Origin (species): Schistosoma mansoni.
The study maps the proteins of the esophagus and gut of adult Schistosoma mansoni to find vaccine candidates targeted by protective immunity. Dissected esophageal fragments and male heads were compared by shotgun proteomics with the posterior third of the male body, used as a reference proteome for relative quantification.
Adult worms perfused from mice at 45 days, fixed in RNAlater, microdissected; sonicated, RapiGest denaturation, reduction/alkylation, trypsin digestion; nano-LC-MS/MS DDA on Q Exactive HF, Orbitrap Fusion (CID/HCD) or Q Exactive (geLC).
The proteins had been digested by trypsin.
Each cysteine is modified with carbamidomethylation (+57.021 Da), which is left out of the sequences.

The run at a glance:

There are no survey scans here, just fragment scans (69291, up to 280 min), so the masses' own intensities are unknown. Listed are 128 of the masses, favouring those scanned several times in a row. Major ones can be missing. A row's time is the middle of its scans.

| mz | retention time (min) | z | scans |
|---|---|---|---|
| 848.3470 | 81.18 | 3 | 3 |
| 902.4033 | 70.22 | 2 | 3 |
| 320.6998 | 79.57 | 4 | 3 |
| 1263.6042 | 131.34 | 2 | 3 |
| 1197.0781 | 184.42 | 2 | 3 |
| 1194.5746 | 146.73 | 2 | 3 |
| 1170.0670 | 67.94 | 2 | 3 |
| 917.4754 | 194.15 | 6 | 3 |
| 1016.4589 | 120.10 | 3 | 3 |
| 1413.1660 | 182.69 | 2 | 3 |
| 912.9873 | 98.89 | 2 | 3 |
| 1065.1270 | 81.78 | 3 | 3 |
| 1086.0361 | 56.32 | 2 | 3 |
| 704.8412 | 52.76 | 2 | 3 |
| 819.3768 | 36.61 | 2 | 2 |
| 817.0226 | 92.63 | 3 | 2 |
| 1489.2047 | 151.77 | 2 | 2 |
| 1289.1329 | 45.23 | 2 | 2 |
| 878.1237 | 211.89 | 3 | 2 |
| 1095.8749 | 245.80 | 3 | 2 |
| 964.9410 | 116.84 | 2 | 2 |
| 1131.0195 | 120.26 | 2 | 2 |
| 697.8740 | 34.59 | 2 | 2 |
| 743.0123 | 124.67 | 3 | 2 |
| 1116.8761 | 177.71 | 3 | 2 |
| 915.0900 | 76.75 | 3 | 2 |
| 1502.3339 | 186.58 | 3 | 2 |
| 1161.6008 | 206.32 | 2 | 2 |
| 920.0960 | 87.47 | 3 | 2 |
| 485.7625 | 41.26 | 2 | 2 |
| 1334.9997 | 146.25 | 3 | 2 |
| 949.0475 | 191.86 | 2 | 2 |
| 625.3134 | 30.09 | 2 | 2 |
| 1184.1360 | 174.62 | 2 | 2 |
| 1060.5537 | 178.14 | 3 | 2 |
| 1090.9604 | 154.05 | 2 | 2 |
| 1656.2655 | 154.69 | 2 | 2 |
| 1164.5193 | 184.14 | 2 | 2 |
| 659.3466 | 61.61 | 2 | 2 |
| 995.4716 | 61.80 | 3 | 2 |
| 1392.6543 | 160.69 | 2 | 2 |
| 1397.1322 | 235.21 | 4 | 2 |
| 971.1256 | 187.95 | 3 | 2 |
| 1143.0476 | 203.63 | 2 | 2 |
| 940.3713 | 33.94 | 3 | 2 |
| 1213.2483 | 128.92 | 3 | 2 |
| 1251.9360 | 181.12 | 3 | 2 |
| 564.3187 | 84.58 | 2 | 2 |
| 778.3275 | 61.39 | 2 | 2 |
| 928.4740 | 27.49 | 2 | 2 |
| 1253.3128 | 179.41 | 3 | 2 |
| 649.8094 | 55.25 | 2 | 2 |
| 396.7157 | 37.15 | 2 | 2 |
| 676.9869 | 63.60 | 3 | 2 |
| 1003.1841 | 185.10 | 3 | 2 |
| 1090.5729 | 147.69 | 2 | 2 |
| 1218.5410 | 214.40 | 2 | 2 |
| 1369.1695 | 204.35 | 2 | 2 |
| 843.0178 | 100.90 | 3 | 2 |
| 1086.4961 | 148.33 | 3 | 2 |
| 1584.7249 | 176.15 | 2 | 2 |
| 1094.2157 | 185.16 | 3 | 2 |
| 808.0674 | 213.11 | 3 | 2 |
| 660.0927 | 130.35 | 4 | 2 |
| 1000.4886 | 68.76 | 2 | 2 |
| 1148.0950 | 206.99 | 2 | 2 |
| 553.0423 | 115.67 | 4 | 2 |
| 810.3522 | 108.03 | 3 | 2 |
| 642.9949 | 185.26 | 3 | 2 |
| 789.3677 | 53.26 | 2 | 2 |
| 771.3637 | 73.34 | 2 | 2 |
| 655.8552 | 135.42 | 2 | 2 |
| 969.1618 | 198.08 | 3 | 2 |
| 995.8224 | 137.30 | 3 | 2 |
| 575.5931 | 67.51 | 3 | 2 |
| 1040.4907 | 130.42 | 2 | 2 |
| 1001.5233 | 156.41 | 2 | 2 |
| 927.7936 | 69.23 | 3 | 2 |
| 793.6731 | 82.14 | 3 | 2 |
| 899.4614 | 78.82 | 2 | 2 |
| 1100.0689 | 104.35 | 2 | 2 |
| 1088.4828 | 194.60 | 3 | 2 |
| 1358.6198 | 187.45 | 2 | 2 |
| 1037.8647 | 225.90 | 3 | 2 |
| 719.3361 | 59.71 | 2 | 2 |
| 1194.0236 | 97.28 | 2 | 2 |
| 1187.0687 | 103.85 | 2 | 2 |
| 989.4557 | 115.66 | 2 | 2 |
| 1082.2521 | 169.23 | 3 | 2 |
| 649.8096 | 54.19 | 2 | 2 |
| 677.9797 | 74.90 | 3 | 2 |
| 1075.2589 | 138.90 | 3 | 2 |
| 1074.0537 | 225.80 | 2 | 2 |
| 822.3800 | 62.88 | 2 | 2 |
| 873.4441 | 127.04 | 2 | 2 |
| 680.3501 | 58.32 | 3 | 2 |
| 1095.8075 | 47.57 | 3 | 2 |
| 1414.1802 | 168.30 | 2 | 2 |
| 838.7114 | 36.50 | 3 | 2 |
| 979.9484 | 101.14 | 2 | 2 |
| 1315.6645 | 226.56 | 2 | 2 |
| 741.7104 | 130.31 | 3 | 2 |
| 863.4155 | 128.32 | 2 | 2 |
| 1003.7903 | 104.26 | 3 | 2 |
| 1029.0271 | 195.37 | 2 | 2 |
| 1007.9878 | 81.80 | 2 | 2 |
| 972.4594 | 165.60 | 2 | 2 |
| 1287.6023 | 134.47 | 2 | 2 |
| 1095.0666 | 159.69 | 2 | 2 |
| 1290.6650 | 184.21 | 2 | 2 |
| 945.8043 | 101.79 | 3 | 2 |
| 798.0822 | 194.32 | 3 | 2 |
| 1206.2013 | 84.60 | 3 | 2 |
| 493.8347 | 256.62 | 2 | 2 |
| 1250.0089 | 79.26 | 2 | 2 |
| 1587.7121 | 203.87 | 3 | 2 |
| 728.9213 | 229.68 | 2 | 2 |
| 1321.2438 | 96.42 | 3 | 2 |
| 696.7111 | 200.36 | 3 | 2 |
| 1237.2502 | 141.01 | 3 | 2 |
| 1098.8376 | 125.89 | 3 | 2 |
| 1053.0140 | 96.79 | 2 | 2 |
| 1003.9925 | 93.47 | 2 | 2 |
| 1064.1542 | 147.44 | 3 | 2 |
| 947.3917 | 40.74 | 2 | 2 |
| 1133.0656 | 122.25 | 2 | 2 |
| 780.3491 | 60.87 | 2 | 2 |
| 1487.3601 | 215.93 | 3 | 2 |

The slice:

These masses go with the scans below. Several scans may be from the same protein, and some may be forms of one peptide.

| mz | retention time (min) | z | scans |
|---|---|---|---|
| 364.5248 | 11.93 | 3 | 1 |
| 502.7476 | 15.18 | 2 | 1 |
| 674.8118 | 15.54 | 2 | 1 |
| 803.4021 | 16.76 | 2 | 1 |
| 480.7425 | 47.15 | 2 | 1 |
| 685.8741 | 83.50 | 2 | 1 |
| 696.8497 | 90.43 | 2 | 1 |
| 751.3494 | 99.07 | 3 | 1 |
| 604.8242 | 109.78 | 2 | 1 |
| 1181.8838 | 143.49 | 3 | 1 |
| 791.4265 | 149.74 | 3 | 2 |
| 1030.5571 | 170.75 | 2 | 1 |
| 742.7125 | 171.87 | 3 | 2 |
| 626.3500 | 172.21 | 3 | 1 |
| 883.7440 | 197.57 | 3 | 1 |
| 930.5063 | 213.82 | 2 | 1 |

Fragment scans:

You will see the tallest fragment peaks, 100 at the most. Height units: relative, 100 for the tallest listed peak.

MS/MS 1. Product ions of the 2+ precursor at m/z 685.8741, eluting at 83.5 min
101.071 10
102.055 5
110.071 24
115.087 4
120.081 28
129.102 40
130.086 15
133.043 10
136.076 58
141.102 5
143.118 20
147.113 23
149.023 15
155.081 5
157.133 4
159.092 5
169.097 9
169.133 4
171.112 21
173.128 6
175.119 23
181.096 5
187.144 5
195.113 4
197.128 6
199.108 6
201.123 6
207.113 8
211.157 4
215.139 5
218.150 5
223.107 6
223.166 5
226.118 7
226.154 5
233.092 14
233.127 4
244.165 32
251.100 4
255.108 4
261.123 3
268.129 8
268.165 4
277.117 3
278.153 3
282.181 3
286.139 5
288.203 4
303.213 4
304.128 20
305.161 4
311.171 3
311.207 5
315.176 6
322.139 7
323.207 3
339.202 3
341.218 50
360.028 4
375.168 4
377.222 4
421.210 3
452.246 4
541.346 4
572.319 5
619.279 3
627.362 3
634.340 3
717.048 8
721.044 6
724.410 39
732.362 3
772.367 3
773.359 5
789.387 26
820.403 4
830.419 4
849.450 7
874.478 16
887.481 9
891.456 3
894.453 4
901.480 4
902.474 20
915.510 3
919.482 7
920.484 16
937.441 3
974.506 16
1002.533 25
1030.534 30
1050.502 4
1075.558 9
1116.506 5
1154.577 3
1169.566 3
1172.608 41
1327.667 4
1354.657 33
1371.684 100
Candidate sequences:
1. DRFEALGIQPPK: confident, 99%
Identified fragments: {"101.071": "immonium Q", "102.055": "immonium E", "120.081": "immonium F", "129.102": "y1-18", "130.086": "y1-17", "147.113": "y1", "226.154": "y2-18", "244.165": "y2", "255.108": "b2-17", "323.207": "y3-18", "339.202": "internal-IQP", "341.218": "y3", "452.246": "y4-17", "619.279": "b5", "732.362": "b6", "772.367": "b7-17", "789.387": "b7", "874.478": "a8", "902.474": "b8", "1002.533": "a9", "1030.534": "b9"}

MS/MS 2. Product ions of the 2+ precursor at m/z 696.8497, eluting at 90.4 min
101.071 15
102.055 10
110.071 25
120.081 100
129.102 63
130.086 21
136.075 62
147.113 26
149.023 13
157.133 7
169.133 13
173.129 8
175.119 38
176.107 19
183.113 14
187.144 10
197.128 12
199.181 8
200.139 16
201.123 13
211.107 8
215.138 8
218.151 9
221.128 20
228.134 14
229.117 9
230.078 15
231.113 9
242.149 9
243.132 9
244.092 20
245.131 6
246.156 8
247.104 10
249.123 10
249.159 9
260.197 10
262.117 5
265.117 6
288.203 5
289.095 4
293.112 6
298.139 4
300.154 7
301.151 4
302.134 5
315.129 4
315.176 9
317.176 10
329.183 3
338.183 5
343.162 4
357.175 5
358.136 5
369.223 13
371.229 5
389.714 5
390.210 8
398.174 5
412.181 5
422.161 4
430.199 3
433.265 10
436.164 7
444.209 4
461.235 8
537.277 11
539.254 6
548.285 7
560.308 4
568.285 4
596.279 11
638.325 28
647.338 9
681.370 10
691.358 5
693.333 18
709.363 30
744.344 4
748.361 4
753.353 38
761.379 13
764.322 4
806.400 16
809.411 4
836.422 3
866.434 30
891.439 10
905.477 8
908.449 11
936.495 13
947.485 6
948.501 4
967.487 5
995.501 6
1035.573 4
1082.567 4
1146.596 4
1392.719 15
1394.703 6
Candidate sequences:
1. GGDQVLQFCQIK: confident, 99%
Identified fragments: {"101.071": "immonium Q", "120.081": "immonium F", "129.102": "y1-18", "130.086": "y1-17", "147.113": "y1", "230.078": "b3", "260.197": "y2", "358.136": "b4", "371.229": "y3-17", "548.285": "y4", "936.495": "y7", "1035.573": "y8", "1146.596": "y9-17"}

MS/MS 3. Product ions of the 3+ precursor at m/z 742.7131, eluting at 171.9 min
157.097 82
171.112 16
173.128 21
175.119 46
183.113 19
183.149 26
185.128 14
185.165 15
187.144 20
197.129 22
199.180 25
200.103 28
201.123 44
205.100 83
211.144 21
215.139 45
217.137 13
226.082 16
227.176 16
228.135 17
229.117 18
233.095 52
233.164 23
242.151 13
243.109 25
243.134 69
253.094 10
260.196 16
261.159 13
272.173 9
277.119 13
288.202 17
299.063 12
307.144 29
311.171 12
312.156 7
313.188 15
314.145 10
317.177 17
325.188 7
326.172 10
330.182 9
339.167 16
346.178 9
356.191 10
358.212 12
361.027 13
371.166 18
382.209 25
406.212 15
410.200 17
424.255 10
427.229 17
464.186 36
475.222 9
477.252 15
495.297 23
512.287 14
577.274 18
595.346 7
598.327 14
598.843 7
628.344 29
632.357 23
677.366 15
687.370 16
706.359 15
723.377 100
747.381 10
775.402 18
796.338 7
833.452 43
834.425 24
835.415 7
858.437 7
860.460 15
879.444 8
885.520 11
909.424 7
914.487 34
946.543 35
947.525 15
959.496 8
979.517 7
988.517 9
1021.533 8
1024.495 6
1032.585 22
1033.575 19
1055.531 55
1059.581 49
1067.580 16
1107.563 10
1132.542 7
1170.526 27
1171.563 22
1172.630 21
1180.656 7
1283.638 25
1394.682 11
Candidate sequences:
1. TMLELLNQLDGFQPNHDIK: confident, 99%
Identified fragments: {"205.100": "a2", "233.095": "b2", "260.196": "y2", "346.178": "b3", "356.191": "internal-LNQ", "464.186": "internal-PNHD", "475.222": "b4", "512.287": "y4", "577.274": "y10-17(2+)", "706.359": "y12(2+)", "723.377": "y6", "834.425": "y7-17", "988.517": "y17-18(2+)", "1055.531": "y9", "1283.638": "y11", "1394.682": "y12-17"}

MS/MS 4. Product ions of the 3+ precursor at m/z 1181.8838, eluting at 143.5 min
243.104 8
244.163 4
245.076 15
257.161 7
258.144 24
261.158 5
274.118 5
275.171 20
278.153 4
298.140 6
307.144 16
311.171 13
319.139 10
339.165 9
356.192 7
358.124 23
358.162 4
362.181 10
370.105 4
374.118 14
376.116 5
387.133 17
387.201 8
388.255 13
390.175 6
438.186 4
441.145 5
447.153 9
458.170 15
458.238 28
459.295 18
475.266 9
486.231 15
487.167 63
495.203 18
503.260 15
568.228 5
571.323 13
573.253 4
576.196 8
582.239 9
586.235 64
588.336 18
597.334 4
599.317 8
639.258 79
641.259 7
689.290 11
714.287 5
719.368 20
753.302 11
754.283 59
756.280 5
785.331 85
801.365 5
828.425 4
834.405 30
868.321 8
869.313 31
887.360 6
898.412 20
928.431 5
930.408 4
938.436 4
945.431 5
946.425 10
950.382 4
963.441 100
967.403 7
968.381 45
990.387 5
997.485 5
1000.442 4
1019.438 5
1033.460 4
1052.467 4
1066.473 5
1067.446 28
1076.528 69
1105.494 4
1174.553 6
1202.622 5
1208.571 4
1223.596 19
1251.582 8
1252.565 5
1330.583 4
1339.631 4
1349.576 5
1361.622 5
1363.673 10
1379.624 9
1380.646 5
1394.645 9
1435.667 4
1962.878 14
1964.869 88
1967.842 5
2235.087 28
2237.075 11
Candidate sequences: unknown

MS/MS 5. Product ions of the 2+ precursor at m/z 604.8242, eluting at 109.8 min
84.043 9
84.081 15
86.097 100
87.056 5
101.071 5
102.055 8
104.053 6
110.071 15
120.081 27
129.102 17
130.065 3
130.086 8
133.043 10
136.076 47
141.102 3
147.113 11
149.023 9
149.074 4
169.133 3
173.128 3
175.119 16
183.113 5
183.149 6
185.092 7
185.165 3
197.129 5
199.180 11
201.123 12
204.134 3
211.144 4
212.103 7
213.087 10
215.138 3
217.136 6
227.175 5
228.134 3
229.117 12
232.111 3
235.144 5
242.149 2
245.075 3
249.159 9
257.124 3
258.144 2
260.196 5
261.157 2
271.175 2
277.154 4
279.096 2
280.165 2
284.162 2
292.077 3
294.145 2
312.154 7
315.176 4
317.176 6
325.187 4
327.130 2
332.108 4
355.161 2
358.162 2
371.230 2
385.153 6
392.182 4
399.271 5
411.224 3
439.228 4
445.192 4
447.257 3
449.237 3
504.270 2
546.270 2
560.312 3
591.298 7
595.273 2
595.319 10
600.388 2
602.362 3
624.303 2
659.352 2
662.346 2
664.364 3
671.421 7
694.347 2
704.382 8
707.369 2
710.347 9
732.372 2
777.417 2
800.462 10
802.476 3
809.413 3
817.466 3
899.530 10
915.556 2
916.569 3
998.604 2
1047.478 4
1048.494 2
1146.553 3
Candidate sequences:
1. IDYILSDELK: confident, 99%
Identified fragments: {"84.043": "immonium E-18", "84.081": "immonium K-17", "86.097": "immonium L/I", "102.055": "immonium E", "129.102": "y1-18", "130.086": "y1-17", "136.076": "immonium Y", "147.113": "y1", "201.123": "a2", "229.117": "b2", "260.196": "y2", "332.108": "internal-SDE", "358.162": "internal-DEL", "371.230": "y3-18", "392.182": "b3", "445.192": "internal-LSDE", "504.270": "y4", "591.298": "y5", "704.382": "y6", "817.466": "y7"}

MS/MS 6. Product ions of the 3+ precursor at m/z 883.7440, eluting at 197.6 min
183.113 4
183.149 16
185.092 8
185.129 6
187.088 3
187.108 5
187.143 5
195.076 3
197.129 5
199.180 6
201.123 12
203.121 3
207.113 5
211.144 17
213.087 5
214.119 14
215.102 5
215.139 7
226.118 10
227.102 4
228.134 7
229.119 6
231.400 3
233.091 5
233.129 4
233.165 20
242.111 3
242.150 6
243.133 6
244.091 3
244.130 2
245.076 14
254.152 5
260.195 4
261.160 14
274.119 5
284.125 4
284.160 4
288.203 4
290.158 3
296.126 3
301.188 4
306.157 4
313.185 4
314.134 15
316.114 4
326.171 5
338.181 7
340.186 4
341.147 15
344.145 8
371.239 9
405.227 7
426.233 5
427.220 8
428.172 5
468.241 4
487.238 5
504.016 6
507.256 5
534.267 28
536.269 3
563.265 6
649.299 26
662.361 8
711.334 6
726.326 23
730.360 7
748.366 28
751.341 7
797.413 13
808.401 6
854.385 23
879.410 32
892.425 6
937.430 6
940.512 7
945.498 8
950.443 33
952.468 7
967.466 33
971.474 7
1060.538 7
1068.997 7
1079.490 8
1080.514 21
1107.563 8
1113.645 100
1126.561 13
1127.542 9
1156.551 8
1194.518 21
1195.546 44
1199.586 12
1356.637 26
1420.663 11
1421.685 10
Candidate sequences:
1. [Acetyl]-TSTIERPIWDDVDEAMVDEVMR: confident, 99%
Identified fragments: {"203.121": "y3(2+)", "213.087": "b2-18", "306.157": "y2", "314.134": "b3-18", "316.114": "internal-DEA", "344.145": "internal-VDE", "405.227": "y3", "427.220": "b4-18", "534.267": "y4", "649.299": "y5", "730.360": "b6", "748.366": "y6", "879.410": "y7", "940.512": "b8", "950.443": "y8", "1079.490": "y9", "1194.518": "y10", "1356.637": "b11"}
Likely also present: FLSPQDIIQYLCDR, 2+, precursor 884.44. Ions: b2 261.160, y4 563.265, y5 726.326, y6 854.385, y7 967.466

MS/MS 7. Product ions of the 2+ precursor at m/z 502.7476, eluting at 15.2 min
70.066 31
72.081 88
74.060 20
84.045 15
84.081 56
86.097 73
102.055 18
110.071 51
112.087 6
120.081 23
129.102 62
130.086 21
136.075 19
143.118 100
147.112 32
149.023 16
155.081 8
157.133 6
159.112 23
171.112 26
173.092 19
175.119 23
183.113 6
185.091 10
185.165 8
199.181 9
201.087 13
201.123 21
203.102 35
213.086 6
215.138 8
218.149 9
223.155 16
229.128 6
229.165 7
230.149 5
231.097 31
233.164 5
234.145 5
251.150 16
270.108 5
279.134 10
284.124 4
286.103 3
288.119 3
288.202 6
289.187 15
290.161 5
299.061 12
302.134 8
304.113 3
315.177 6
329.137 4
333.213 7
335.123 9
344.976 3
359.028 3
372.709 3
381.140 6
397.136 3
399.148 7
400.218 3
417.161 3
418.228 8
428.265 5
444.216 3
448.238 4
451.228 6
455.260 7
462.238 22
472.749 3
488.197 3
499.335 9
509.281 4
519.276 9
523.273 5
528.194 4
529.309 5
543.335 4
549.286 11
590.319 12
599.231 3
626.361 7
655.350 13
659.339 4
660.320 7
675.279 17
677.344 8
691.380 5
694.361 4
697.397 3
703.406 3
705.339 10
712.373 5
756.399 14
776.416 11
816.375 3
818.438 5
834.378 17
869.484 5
Candidate sequences:
1. AVEDATEAAK: confident, 99%
Identified fragments: {"72.081": "immonium V", "74.060": "immonium T", "84.045": "immonium E-18", "84.081": "immonium K-17", "102.055": "immonium E", "129.102": "y1-18", "130.086": "y1-17", "143.118": "a2", "147.112": "y1", "171.112": "b2", "201.123": "y2-17", "218.149": "y2", "270.108": "internal-DAT-18", "284.124": "internal-ATE-18", "288.119": "internal-DAT", "289.187": "y3", "302.134": "internal-ATE", "400.218": "y4-18", "417.161": "internal-EDAT", "418.228": "y4", "519.276": "y5", "590.319": "y6", "705.339": "y7", "816.375": "y8-18", "834.378": "y8"}

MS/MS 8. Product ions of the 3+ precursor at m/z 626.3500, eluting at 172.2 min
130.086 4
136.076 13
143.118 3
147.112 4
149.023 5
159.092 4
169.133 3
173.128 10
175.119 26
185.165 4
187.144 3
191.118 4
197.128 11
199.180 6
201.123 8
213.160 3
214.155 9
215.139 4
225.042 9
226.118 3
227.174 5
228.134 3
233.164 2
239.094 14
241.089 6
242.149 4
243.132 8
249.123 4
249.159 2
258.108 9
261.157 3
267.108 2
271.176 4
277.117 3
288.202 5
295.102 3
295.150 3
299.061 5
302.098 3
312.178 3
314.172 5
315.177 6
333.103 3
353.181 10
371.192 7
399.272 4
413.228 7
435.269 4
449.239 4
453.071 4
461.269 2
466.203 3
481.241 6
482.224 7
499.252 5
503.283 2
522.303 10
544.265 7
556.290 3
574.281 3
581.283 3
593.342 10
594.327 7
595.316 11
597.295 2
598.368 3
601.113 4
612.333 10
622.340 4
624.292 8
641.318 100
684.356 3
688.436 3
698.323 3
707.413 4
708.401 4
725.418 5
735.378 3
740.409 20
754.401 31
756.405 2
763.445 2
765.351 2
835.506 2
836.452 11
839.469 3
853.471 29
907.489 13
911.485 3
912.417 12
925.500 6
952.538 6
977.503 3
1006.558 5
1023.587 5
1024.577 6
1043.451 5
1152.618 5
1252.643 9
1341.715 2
Candidate sequences:
1. QIQELIEAVVLPMTHR: confident, 99%
Identified fragments: {"175.119": "y1", "185.165": "internal-VL-28", "199.180": "internal-LI-28", "213.160": "internal-VL", "214.155": "a2", "215.139": "internal-EL-28", "227.174": "internal-LI", "242.149": "b2", "243.132": "internal-EL", "258.108": "internal-QE", "295.150": "y2-17", "312.178": "y2", "314.172": "internal-IEA", "353.181": "b3-17", "371.192": "internal-IQE", "413.228": "y3", "481.241": "b4-18", "482.224": "b4-17", "499.252": "b4", "503.283": "y9-18(2+)", "544.265": "y4", "594.327": "b5-18", "612.333": "b5", "624.292": "y5-17", "641.318": "y5", "707.413": "b6-18", "725.418": "b6", "754.401": "y6", "836.452": "b7-18", "853.471": "y7", "907.489": "b8-18", "925.500": "b8", "952.538": "y8", "1006.558": "b9-18", "1152.618": "y10"}

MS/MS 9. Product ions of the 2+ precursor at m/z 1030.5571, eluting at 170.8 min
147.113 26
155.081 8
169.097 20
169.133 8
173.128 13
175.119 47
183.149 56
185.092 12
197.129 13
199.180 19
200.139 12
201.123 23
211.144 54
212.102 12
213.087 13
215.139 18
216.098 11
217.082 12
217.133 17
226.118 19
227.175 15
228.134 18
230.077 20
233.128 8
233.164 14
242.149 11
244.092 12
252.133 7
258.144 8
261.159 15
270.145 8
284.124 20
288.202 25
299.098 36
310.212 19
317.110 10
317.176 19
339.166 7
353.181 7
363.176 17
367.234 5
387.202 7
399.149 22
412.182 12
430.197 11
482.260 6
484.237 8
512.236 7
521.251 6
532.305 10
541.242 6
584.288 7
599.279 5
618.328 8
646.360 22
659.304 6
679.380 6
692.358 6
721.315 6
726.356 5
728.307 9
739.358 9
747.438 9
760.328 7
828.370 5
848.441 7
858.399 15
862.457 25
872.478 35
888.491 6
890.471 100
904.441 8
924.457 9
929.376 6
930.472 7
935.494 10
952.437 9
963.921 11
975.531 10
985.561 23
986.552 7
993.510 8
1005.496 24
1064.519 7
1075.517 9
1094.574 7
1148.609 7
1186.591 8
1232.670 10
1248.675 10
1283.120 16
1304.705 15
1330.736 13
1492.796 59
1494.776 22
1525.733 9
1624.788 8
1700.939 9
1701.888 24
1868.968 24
Candidate sequences:
1. LIPIVGDTFVDPNFGTGAVK: probable, 90%
Identified fragments: {"147.113": "y1", "199.180": "a2", "227.175": "b2", "532.305": "y6", "679.380": "y7", "890.471": "y9", "1005.496": "y10"}

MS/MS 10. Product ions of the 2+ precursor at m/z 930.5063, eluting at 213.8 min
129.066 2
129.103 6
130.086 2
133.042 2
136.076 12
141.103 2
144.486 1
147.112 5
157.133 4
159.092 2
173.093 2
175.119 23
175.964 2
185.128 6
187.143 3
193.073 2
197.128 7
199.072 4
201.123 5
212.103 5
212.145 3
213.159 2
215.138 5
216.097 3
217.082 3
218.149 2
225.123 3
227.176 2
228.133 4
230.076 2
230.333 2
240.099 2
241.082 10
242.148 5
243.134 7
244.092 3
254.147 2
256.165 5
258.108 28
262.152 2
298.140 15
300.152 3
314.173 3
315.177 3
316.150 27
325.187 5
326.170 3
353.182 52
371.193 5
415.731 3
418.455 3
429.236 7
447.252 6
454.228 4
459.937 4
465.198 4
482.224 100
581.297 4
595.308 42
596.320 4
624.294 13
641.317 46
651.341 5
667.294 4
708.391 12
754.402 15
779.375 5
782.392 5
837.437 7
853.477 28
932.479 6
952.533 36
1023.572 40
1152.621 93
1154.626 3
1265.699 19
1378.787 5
Against scan 8, this peptide measures about 17.03 Da lighter. The peaks in common include scan 8's y1, y5, y6, y7, y8 and y10. Moved by the same mass: scan 8's b2 to 225.123, b4 to 482.224, b5 to 595.308, b6 to 708.391.
Candidate sequences:
1. [Gln->pyro-Glu]-QIQELIEAVVLPMTHR: confident, 99%
Identified fragments: {"175.119": "y1", "197.128": "a2", "213.159": "internal-VL", "215.138": "internal-EL-28", "225.123": "b2", "227.176": "internal-LI", "240.099": "internal-QE-18", "242.148": "internal-IQ", "243.134": "internal-EL", "258.108": "internal-QE", "314.173": "internal-IEA", "325.187": "a3", "353.182": "b3", "371.193": "internal-IQE", "454.228": "a4", "465.198": "b4-17", "482.224": "b4", "595.308": "b5", "624.294": "y5-17", "641.317": "y5", "708.391": "b6", "754.402": "y6", "837.437": "b7", "853.477": "y7", "952.533": "y8", "1023.572": "y9", "1152.621": "y10", "1265.699": "y11", "1378.787": "y12"}

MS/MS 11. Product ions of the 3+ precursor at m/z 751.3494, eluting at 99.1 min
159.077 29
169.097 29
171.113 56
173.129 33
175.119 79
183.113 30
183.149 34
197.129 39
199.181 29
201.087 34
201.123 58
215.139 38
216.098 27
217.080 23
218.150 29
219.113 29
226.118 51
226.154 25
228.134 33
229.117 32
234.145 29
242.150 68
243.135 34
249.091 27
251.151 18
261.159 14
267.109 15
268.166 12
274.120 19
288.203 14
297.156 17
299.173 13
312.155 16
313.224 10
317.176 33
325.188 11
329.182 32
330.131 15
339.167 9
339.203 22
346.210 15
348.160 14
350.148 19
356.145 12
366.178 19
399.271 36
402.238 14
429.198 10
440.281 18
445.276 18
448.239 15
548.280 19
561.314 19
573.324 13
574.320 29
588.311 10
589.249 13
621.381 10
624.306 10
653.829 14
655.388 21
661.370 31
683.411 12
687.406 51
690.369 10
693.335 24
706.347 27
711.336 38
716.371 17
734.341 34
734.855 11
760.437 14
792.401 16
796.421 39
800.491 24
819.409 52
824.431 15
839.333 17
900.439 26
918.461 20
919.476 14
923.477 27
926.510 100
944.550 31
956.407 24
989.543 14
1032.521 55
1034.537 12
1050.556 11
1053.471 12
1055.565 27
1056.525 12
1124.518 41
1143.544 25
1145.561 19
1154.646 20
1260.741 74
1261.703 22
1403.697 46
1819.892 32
Candidate sequences:
1. SASEVTHEDYM[Oxidation]DAILEVQAK: probable, 90%
Identified fragments: {"159.077": "b2", "201.123": "y2-17", "218.150": "y2", "329.182": "y3-17", "346.210": "y3", "445.276": "y4", "574.320": "y5", "687.406": "y6", "706.347": "y12(2+)", "800.491": "y7", "956.407": "b9", "1053.471": "b19(2+)"}

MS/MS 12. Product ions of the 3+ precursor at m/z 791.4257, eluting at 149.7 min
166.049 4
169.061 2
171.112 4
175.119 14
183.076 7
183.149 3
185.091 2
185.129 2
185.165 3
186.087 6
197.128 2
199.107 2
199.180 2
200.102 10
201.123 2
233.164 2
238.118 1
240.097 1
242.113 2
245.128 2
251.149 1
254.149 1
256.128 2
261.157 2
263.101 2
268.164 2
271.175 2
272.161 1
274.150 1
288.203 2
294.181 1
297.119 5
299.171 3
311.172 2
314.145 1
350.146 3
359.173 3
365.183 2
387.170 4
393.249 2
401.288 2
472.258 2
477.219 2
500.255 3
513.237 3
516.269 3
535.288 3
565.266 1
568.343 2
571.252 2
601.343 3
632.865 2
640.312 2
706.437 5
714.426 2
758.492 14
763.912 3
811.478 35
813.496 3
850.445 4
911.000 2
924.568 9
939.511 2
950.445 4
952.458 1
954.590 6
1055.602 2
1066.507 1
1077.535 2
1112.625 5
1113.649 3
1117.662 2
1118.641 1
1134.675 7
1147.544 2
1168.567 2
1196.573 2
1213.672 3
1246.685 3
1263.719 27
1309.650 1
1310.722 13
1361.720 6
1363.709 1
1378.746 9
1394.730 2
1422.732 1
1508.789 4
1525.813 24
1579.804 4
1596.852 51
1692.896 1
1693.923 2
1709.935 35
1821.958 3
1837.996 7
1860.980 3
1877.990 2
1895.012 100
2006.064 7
Candidate sequences: not identified
A peptide near this m/z would explain some peaks: GLTPTGMLPLGALAGGR, 2+, precursor 791.44. Ions: b2 171.112, y1 175.119, b3 272.161, y7 601.343, y8 714.426, y9 811.478, y10 924.568, y11 1055.602, y12 1112.625, y13 1213.672, y14 1310.722

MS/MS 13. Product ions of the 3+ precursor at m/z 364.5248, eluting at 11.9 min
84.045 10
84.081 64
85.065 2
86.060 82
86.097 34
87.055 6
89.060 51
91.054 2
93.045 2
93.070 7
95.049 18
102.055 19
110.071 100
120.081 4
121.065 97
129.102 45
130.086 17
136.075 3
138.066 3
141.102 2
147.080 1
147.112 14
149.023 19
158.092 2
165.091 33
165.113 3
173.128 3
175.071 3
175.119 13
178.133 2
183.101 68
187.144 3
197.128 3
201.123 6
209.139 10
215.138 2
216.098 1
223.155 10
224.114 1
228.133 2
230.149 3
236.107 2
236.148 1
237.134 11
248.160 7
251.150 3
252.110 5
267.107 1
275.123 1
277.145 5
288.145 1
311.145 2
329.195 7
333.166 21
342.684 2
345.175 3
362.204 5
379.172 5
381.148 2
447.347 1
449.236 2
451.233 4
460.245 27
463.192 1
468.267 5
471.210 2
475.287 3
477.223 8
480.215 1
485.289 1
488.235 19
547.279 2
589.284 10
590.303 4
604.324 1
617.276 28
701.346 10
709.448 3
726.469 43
Candidate sequences:
1. HVNHEINTK: confident, 99%
Identified fragments: {"84.045": "immonium E-18", "84.081": "immonium K-17", "86.097": "immonium L/I", "87.055": "immonium N", "102.055": "immonium E", "110.071": "immonium H", "129.102": "y1-18", "130.086": "y1-17", "147.112": "y1", "209.139": "a2", "230.149": "y2-18", "236.107": "b4-17(2+)", "237.134": "b2", "248.160": "y2", "333.166": "b3-18", "345.175": "y3-17", "362.204": "y3", "381.148": "internal-NHE", "471.210": "b4-17", "475.287": "y4", "488.235": "b4", "589.284": "a5", "604.324": "y5", "617.276": "b5"}

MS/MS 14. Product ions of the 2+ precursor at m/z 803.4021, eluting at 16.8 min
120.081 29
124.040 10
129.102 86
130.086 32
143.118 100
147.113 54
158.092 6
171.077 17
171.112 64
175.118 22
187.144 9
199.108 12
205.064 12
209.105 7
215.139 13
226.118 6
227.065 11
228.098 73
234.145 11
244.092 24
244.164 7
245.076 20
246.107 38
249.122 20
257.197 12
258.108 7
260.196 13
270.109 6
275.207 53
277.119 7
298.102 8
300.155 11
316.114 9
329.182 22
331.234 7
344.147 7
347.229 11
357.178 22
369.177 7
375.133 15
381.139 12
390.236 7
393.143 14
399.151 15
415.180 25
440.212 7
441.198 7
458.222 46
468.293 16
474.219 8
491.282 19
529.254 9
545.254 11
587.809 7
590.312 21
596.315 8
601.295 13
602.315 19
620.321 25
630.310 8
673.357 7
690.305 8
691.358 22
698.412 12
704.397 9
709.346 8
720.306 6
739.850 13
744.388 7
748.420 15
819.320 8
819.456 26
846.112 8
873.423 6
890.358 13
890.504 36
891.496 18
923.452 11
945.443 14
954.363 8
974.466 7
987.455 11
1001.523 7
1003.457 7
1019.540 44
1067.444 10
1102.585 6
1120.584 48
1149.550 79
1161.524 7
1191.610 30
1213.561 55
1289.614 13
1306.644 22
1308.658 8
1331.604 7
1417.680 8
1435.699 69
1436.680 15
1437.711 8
Compared with scan 7, the neutral mass is about 601.31 Da heavier. Shared peaks include that scan's b2 and y1. Moved by the same mass: that scan's y2 to 819.456 (y7 here), y3 to 890.504 (y8 here), y4 to 1019.540 (y9 here), y5 to 1120.584 (y10 here), y6 to 1191.610 (y11 here).
Candidate sequences:
1. AVEDATEAAKETDKK: confident, 99%
Identified fragments: {"129.102": "y1-18", "130.086": "y1-17", "143.118": "a2", "147.113": "y1", "171.112": "b2", "257.197": "y2-18", "275.207": "y2", "298.102": "internal-EDA-18", "300.155": "b3", "316.114": "internal-EDA", "329.182": "internal-AKE", "344.147": "internal-VED", "390.236": "y3", "415.180": "b4", "474.219": "internal-KETD", "491.282": "y4", "587.809": "y11-17(2+)", "596.315": "y11(2+)", "602.315": "y5-18", "620.321": "y5", "709.346": "y13-18(2+)", "748.420": "y6", "819.456": "y7", "890.504": "y8", "1001.523": "y9-18", "1019.540": "y9", "1102.585": "y10-18", "1120.584": "y10", "1191.610": "y11", "1289.614": "y12-17", "1306.644": "y12", "1331.604": "b13", "1417.680": "y13-18", "1435.699": "y13"}
Likely also present: STGM[Oxidation]PEDM[Oxidation]QEHAIK, 2+, precursor 803.35. Ions: b3 246.107, y2 260.196, y3 331.234, b4 393.143, y4 468.293, y8 987.455

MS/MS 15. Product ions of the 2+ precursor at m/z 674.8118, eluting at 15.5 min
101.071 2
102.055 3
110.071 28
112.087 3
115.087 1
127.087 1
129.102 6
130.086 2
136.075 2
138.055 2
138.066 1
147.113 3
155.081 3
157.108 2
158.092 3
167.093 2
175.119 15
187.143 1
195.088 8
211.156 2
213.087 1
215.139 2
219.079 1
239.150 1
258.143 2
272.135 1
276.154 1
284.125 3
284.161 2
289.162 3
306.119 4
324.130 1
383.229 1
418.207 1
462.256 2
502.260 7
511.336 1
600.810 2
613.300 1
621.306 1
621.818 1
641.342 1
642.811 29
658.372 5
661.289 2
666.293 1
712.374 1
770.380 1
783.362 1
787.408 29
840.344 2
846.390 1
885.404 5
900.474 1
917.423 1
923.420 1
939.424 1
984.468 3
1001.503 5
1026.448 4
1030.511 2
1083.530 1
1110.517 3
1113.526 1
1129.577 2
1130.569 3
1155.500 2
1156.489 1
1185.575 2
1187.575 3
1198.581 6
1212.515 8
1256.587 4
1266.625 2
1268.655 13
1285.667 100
Candidate sequences:
1. AM[Oxidation]EVDERPTER: confident, 99%
Identified fragments: {"102.055": "immonium E", "112.087": "immonium R-17", "155.081": "b2-64", "157.108": "y1-18", "158.092": "y1-17", "175.119": "y1", "219.079": "b2", "284.125": "b3-64", "502.260": "y4", "641.342": "y5-17", "642.811": "precursor-64(2+)", "658.372": "y5", "666.293": "precursor-17(2+)", "770.380": "y6-17", "783.362": "b7-64", "787.408": "y6", "885.404": "y7-17", "984.468": "y8-17", "1001.503": "y8", "1113.526": "y9-17", "1156.489": "b10-18"}

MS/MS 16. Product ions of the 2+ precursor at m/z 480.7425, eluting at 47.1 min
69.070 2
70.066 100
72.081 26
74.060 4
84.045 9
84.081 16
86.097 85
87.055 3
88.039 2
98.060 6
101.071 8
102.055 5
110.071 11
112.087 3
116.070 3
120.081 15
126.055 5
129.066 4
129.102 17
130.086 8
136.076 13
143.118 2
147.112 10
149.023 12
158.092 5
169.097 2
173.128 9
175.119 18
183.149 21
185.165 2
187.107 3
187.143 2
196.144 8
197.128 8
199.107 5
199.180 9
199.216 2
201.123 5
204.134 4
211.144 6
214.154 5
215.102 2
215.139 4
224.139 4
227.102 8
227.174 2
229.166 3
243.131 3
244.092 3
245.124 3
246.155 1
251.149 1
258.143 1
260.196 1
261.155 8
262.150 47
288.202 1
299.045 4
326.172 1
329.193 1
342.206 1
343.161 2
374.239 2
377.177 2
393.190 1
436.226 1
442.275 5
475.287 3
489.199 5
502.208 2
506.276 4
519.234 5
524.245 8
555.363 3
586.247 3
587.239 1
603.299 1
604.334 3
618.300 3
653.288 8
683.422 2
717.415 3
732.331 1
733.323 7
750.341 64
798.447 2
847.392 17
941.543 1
Candidate sequences:
1. LPPEFDSR: confident, 99%
Identified fragments: {"70.066": "immonium P", "84.045": "immonium E-18", "86.097": "immonium L/I", "88.039": "immonium D", "102.055": "immonium E", "112.087": "immonium R-17", "120.081": "immonium F", "158.092": "y1-17", "175.119": "y1", "183.149": "a2", "199.107": "internal-PE-28", "211.144": "b2", "227.102": "internal-PE", "245.124": "y2-17", "262.150": "y2", "377.177": "y3", "489.199": "internal-PEFD", "524.245": "y4", "586.247": "internal-PPEFD", "653.288": "y5", "732.331": "y6-18", "750.341": "y6", "847.392": "y7"}

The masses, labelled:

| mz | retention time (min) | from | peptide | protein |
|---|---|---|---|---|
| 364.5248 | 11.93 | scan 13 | HVNHEINTK | 26S protease regulatory subunit 6a, putative (G4M0R9) |
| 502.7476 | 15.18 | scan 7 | AVEDATEAAK | Tropomyosin-1 (A0A5K4F9N2) |
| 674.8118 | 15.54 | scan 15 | AM[Oxidation]EVDERPTER | 26S protease regulatory subunit 6a, putative (G4M0R9) |
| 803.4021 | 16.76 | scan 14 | AVEDATEAAKETDKK | Tropomyosin-1 (A0A5K4F9N2) |
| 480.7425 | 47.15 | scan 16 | LPPEFDSR | 26S protease regulatory subunit 6a, putative (G4M0R9) |
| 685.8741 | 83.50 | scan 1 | DRFEALGIQPPK | 26S protease regulatory subunit 6a, putative (G4M0R9) |
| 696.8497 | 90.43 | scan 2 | GGDQVLQFCQIK | Valine--tRNA ligase (A0A3Q0KJL0) |
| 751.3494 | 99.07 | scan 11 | SASEVTHEDYM[Oxidation]DAILEVQAK | 26S protease regulatory subunit 6a, putative (G4M0R9) |
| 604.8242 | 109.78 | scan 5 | IDYILSDELK | Valine--tRNA ligase (A0A3Q0KJL0) |
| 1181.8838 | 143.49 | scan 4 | no label | - |
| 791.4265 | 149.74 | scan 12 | no label | - |
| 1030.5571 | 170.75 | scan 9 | LIPIVGDTFVDPNFGTGAVK | Valine--tRNA ligase (A0A3Q0KJL0) |
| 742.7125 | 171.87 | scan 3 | TMLELLNQLDGFQPNHDIK | 26S protease regulatory subunit 6a, putative (G4M0R9) |
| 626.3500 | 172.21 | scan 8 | QIQELIEAVVLPMTHR | 26S protease regulatory subunit 6a, putative (G4M0R9) |
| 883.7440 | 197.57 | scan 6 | [Acetyl]-TSTIERPIWDDVDEAMVDEVMR | 26S protease regulatory subunit 6a, putative (G4M0R9) |
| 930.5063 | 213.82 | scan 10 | [Gln->pyro-Glu]-QIQELIEAVVLPMTHR | 26S protease regulatory subunit 6a, putative (G4M0R9) |

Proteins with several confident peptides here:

- Scans 1, 3, 6, 8, 10, 11, 13, 15 and 16: 8 peptides of 26S protease regulatory subunit 6a, putative (G4M0R9). These scans cover residues 2-23, 49-57, 153-160, 163-173, 183-210, 298-316 and 400-419 of its 428 residues.
- Scans 2, 5 and 9: 3 peptides of Valine--tRNA ligase (A0A3Q0KJL0). These scans cover residues 345-364 and 1167-1188 of its 1288 residues.
- Scans 7 and 14: 2 peptides of Tropomyosin-1 (A0A5K4F9N2). These scans cover residues 205-219 of its 371 residues.